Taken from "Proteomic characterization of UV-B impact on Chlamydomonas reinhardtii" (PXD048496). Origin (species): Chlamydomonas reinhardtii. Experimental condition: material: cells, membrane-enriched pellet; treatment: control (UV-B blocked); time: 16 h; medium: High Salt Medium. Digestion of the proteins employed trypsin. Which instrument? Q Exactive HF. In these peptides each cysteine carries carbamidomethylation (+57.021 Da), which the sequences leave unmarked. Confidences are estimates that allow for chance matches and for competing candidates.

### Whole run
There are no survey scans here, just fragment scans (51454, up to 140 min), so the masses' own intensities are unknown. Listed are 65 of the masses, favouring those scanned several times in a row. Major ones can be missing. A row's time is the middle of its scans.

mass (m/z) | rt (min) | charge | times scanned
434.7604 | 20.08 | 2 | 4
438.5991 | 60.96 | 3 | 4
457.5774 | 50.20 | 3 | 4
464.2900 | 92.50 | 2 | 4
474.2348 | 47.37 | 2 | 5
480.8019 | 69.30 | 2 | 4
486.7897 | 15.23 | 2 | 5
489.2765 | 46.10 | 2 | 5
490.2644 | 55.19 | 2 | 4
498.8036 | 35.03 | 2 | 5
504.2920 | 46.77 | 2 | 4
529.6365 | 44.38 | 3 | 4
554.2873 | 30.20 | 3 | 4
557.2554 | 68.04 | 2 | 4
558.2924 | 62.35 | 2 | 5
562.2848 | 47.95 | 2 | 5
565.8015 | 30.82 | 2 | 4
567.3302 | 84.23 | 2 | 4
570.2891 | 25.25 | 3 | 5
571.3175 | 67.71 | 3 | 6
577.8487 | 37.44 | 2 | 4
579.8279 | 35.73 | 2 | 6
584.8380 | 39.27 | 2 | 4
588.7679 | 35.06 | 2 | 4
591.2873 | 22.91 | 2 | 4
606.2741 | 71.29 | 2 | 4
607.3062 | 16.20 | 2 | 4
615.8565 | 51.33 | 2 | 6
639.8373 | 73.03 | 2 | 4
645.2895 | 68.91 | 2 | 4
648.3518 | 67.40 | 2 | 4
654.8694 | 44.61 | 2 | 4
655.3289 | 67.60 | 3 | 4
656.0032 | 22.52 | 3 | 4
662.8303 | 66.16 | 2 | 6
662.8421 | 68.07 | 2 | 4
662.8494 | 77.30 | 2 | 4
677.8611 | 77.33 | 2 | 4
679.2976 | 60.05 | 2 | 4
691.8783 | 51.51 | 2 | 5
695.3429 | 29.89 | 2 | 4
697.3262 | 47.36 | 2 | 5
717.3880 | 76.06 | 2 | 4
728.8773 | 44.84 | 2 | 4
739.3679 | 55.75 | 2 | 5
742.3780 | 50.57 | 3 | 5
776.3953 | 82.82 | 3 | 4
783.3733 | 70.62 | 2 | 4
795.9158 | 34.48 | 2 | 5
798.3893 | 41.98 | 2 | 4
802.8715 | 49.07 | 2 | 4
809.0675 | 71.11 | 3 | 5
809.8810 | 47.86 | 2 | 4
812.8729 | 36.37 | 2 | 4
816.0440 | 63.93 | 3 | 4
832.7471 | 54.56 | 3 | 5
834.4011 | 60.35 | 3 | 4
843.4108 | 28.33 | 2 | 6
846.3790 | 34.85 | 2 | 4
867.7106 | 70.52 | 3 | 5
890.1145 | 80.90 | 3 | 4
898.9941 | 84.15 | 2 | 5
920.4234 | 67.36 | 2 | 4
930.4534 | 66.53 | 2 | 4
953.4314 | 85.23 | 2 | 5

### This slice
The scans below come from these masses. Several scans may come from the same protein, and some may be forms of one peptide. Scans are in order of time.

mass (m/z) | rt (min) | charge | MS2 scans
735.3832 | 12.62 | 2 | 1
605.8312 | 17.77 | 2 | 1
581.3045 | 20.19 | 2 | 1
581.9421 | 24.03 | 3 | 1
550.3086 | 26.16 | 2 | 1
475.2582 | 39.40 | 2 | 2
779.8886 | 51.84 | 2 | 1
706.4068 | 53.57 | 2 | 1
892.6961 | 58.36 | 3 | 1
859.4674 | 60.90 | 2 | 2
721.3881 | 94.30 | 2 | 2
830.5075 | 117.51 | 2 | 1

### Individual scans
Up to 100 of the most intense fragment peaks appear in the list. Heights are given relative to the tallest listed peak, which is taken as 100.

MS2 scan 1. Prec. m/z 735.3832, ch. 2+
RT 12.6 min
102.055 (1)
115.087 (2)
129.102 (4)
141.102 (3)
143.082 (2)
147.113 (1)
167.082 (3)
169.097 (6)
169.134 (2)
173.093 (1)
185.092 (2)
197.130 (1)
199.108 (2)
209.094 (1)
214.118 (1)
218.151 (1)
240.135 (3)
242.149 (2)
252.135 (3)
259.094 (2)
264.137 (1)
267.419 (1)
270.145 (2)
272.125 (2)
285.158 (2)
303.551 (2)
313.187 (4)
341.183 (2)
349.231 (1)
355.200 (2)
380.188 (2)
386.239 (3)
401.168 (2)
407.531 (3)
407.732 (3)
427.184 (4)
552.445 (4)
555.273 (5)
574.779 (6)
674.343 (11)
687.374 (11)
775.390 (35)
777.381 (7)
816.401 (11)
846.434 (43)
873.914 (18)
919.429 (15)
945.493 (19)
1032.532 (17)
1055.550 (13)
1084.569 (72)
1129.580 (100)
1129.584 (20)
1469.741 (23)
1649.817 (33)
Sequence: ATPAPSVATGGPASASK
Confidence in the match: 0.99
From: Uncharacterized protein (CHLRE_02g077401v5, A0A2K3E099)
Assignments: 129.102 y1-H2O, 147.113 y1, 173.093 b2, 242.149 a3, 252.135 b3-H2O, 270.145 b3, 313.187 a4, 341.183 b4, 355.200 internal APSV, 674.343 y8, 775.390 y9, 846.434 y10, 945.493 y11, 1032.532 y12, 1129.584 y13

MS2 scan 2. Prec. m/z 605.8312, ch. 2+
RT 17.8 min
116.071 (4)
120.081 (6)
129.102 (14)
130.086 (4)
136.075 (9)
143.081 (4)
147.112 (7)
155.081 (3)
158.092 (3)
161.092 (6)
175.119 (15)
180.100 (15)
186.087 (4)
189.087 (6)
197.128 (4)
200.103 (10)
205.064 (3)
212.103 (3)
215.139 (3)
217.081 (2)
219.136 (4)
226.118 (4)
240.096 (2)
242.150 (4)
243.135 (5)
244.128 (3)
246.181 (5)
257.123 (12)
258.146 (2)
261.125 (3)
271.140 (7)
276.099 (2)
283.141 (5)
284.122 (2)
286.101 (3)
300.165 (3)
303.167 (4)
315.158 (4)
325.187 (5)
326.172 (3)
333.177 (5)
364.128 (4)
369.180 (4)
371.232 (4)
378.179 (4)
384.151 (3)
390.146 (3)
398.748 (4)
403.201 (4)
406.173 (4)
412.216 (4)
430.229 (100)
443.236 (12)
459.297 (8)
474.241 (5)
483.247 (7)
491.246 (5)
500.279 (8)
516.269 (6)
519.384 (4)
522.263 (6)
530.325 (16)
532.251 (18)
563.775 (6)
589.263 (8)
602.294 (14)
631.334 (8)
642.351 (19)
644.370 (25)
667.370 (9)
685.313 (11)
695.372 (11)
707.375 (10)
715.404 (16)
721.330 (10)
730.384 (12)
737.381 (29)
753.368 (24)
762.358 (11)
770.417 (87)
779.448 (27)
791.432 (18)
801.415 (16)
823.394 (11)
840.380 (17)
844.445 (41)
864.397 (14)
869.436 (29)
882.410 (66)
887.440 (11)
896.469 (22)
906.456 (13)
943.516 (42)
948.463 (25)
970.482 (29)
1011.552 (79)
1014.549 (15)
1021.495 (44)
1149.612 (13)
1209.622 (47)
Sequence: AQGALGAAAPLDR
Confidence in the match: 0.99
From: Uncharacterized protein (CHLRE_07g324000v5, A0A2K3DJ82)
Assignments: 158.092 y1-NH3, 175.119 y1, 200.103 b2, 240.096 b3-NH3, 257.123 b3, 483.247 y4-NH3, 500.279 y4, 642.351 y6, 695.372 y7-H2O, 770.417 y8, 1011.552 y11

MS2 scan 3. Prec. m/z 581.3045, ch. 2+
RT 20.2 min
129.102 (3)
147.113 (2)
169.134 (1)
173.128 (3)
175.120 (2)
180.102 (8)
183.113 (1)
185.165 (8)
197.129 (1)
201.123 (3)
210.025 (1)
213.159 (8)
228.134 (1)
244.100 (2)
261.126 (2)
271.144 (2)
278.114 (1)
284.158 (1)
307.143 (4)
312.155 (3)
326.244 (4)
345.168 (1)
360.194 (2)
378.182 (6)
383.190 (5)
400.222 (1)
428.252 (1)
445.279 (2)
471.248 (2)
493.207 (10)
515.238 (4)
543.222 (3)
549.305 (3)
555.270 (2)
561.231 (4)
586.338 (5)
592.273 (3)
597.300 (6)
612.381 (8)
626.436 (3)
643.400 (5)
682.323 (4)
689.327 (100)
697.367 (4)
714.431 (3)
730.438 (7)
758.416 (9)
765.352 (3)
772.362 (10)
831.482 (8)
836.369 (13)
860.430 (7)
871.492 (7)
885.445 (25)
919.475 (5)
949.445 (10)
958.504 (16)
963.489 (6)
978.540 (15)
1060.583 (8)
Sequence: IVLM(ox)PVDACK
Confidence in the match: 0.99
From: Uncharacterized protein (CHLRE_11g467535v5, A8JF47)
Assignments: 129.102 y1-H2O, 147.113 y1, 169.134 internal PV-CO, 185.165 a2, 197.129 internal PV, 213.159 b2, 261.126 internal LM(ox), 307.143 y2, 312.155 internal PVD, 326.244 b3, 345.168 y6²⁺, 360.194 internal VLM(ox), 378.182 y3, 383.190 internal PVDA, 493.207 y4, 543.222 internal PVDAC, 549.305 p-CH4SO²⁺, 592.273 y5, 689.327 y6, 772.362 y7-CH4SO, 836.369 y7, 885.445 y8-CH4SO, 949.445 y8

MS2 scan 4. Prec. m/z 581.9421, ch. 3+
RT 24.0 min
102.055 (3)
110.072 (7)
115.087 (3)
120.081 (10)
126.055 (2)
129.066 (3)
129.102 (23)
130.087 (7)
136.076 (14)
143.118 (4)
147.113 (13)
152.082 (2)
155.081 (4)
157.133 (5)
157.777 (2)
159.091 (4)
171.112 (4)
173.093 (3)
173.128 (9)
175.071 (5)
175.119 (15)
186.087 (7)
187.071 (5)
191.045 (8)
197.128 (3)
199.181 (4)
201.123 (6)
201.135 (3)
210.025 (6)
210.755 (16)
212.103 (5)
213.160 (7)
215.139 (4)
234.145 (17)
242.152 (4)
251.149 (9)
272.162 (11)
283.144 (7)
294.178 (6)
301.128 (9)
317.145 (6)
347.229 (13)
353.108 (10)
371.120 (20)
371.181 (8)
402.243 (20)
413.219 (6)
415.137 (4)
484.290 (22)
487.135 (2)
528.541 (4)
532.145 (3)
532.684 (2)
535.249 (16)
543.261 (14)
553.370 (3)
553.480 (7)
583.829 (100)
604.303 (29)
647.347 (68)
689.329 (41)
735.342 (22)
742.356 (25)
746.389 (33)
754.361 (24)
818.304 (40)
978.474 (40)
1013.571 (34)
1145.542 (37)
Sequence: AGGASSLDWSAHSDGLGR
Confidence in the match: 0.55
From: Flagellar associated protein (CHLRE_14g614850v5, A0A2K3CXH6), if the peptide is right
Assignments: 110.072 immonium H, 129.066 b2, 159.091 immonium W, 175.119 y1, 186.087 b3, 371.181 y7²⁺, 402.243 y4, 543.261 y10²⁺, 604.303 y6, 735.342 y14-H2O²⁺

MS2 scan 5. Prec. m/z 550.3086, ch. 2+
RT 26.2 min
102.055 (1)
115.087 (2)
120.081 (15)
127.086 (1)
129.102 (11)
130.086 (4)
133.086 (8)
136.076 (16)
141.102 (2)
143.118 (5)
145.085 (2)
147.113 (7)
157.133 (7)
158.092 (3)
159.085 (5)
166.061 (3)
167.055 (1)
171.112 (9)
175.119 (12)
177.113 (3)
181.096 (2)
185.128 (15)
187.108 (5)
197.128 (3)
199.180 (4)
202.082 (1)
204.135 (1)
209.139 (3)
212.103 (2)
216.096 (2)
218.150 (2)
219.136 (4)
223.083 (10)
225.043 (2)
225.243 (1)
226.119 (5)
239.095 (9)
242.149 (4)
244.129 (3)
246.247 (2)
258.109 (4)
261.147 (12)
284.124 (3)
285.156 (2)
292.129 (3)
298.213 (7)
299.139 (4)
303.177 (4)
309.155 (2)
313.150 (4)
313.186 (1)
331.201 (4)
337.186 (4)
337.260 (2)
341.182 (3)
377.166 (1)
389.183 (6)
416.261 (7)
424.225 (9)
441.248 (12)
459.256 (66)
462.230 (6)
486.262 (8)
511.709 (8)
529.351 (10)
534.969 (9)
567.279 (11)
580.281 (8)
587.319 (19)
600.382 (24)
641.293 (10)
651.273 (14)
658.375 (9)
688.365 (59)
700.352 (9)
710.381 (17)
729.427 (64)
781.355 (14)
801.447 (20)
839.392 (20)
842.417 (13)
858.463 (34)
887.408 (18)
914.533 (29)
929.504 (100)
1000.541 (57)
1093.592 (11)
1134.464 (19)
Sequence: VAAEEALLGAR
Confidence in the match: 0.99
From: Uncharacterized protein (CHLRE_01g005813v5, A0A2K3E526)
Assignments: 102.055 immonium E, 143.118 a2, 158.092 y1-NH3, 171.112 b2, 175.119 y1, 242.149 b3, 298.213 internal ALL, 303.177 y3, 416.261 y4, 529.351 y5, 600.382 y6, 729.427 y7, 858.463 y8, 929.504 y9, 1000.541 y10

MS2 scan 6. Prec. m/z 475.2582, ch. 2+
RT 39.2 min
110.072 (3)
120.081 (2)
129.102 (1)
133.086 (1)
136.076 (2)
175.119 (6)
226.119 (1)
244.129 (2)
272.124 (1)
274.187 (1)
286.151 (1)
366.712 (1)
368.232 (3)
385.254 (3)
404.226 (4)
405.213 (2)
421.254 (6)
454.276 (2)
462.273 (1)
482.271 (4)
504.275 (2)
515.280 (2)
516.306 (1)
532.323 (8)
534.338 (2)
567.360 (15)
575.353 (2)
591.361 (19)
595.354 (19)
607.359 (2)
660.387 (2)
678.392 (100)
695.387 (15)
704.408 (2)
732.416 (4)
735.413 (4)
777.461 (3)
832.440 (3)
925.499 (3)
Sequence: DGVSGLFVR
Confidence in the match: 0.99
From: Uncharacterized protein (CHLRE_11g467535v5, A8JF47)
Assignments: 120.081 immonium F, 175.119 y1, 244.129 a3, 272.124 b3, 274.187 y2, 404.226 y3-NH3, 405.213 internal SGLF, 421.254 y3, 534.338 y4, 591.361 y5, 660.387 y6-H2O, 678.392 y6, 777.461 y7

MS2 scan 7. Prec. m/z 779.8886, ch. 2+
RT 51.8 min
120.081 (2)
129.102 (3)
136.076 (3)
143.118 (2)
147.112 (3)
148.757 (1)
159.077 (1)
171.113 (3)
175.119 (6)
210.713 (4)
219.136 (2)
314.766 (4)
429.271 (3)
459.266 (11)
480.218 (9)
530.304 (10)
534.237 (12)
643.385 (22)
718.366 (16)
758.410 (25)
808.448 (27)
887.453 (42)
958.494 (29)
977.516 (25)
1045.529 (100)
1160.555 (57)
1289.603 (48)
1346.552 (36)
Sequence: VGLEDSAEDLAAAAAR
Confidence in the match: 0.99
From: Uncharacterized protein (CHLRE_17g744997v5, A0A2K3CS05)
Assignments: 129.102 a2, 143.118 internal GL-CO, 159.077 internal SA, 171.113 internal GL, 175.119 y1, 459.266 y5, 530.304 y6, 643.385 y7, 758.410 y8, 887.453 y9, 958.494 y10, 1045.529 y11, 1160.555 y12, 1289.603 y13

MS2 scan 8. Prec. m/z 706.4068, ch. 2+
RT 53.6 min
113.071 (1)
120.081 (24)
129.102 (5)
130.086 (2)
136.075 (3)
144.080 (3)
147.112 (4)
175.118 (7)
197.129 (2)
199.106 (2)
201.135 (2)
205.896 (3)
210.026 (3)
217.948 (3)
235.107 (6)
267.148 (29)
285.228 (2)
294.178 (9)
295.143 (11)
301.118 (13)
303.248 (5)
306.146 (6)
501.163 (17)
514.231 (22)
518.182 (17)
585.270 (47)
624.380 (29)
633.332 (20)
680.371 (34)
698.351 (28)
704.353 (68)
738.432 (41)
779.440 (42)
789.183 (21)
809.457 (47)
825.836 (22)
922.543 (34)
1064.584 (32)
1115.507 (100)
Sequence: AYAALLANPLPAAR
Confidence in the match: 0.99
From: Uncharacterized protein (CHLRE_07g324000v5, A0A2K3DJ82)
Assignments: 136.075 immonium Y, 175.118 y1, 235.107 b2, 306.146 b3, 624.380 y6, 738.432 y7, 809.457 y8, 922.543 y9

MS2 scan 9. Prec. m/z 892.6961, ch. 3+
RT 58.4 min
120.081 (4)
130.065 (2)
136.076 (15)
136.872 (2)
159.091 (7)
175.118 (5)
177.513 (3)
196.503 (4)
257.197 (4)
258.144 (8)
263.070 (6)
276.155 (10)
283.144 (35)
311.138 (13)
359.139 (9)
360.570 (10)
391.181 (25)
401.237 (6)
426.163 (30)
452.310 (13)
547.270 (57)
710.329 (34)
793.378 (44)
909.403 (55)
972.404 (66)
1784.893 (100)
Sequence: YFDLQDM(ox)ENTTGSWDM(ox)YGVDEK
Confidence in the match: 0.90
From: Photosystem I reaction center subunit VI, chloroplastic (PSAH, P13352)
Assignments: 120.081 immonium F, 136.076 immonium Y, 159.091 immonium W, 258.144 y2-H2O, 263.070 internal DM(ox), 276.155 y2, 283.144 a2, 311.138 b2, 391.181 y3, 426.163 b3, 547.270 y5, 710.329 y6, 972.404 y8

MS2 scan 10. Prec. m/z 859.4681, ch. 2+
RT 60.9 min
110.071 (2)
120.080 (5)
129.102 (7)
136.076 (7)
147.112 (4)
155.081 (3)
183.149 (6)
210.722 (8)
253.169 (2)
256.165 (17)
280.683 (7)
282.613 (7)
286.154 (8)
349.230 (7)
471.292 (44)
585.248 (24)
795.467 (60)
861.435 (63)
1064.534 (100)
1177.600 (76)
Sequence: GVVVWIGSGYTQPNLK
Confidence in the match: 0.90
From: Hydroxyproline-rich cell wall protein (CHLRE_16g693500v5, A0A2K3CSG2)
Assignments: 129.102 a2, 136.076 immonium Y, 147.112 y1, 256.165 b3, 286.154 internal VW, 471.292 y4, 1064.534 y10

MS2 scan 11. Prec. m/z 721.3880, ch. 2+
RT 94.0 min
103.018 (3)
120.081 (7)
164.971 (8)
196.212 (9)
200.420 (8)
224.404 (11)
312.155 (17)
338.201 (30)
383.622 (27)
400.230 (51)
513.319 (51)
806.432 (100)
Sequence: (pyro)-QLLADLYEIPQR
Confidence in the match: 0.90
From: Uncharacterized protein (CHLRE_06g260950v5, A0A2K3DMQ6)
Assignments: 338.201 b3, 400.230 y3, 513.319 y4

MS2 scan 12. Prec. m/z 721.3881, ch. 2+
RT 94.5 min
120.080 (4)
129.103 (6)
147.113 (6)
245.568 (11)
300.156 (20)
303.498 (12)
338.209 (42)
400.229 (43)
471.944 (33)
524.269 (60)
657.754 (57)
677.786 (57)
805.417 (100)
Sequence: (pyro)-QLLADLYEIPQR
Confidence in the match: 0.90
From: Uncharacterized protein (CHLRE_06g260950v5, A0A2K3DMQ6)
Assignments: 300.156 internal LAD, 338.209 b3, 400.229 y3, 524.269 b5, 805.417 y6

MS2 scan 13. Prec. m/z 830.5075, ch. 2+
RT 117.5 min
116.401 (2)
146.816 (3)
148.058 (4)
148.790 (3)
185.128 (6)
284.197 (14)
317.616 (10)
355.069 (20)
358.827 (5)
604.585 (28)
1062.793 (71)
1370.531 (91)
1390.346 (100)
Sequence: ALVALSGIAAIVTYGLK
Confidence in the match: 0.30
From: Photosystem I reaction center subunit VI, chloroplastic (PSAH, P13352), if the peptide is right
Assignments: 185.128 b2, 284.197 b3

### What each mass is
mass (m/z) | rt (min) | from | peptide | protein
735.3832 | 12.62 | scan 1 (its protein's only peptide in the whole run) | ATPAPSVATGGPASASK | Uncharacterized protein (A0A2K3E099) (rests on one peptide)
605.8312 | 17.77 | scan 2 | AQGALGAAAPLDR | Uncharacterized protein (A0A2K3DJ82)
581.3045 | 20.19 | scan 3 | IVLM(ox)PVDACK | Uncharacterized protein (A8JF47)
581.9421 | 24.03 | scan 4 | AGGASSLDWSAHSDGLGR (uncertain) | Flagellar associated protein (A0A2K3CXH6), if the peptide is right
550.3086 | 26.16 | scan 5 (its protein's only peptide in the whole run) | VAAEEALLGAR | Uncharacterized protein (A0A2K3E526) (rests on one peptide)
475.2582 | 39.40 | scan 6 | DGVSGLFVR | Uncharacterized protein (A8JF47)
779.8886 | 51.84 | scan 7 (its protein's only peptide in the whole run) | VGLEDSAEDLAAAAAR | Uncharacterized protein (A0A2K3CS05) (rests on one peptide)
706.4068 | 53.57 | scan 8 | AYAALLANPLPAAR | Uncharacterized protein (A0A2K3DJ82)
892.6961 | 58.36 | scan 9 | YFDLQDM(ox)ENTTGSWDM(ox)YGVDEK | PSAH
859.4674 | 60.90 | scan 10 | GVVVWIGSGYTQPNLK | Hydroxyproline-rich cell wall protein (A0A2K3CSG2)
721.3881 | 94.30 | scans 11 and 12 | (pyro)-QLLADLYEIPQR | Uncharacterized protein (A0A2K3DMQ6)
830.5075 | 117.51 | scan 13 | ALVALSGIAAIVTYGLK (only a guess) | PSAH, if the peptide is right

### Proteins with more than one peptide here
- Scans 2 and 8: 2 peptides of Uncharacterized protein (CHLRE_07g324000v5, A0A2K3DJ82). These scans cover residues 802-814 and 1254-1267 of its 1881 residues.
- Scans 3 and 6: 2 peptides of Uncharacterized protein (CHLRE_11g467535v5, A8JF47). These scans cover residues 228-237 and 351-359 of its 416 residues.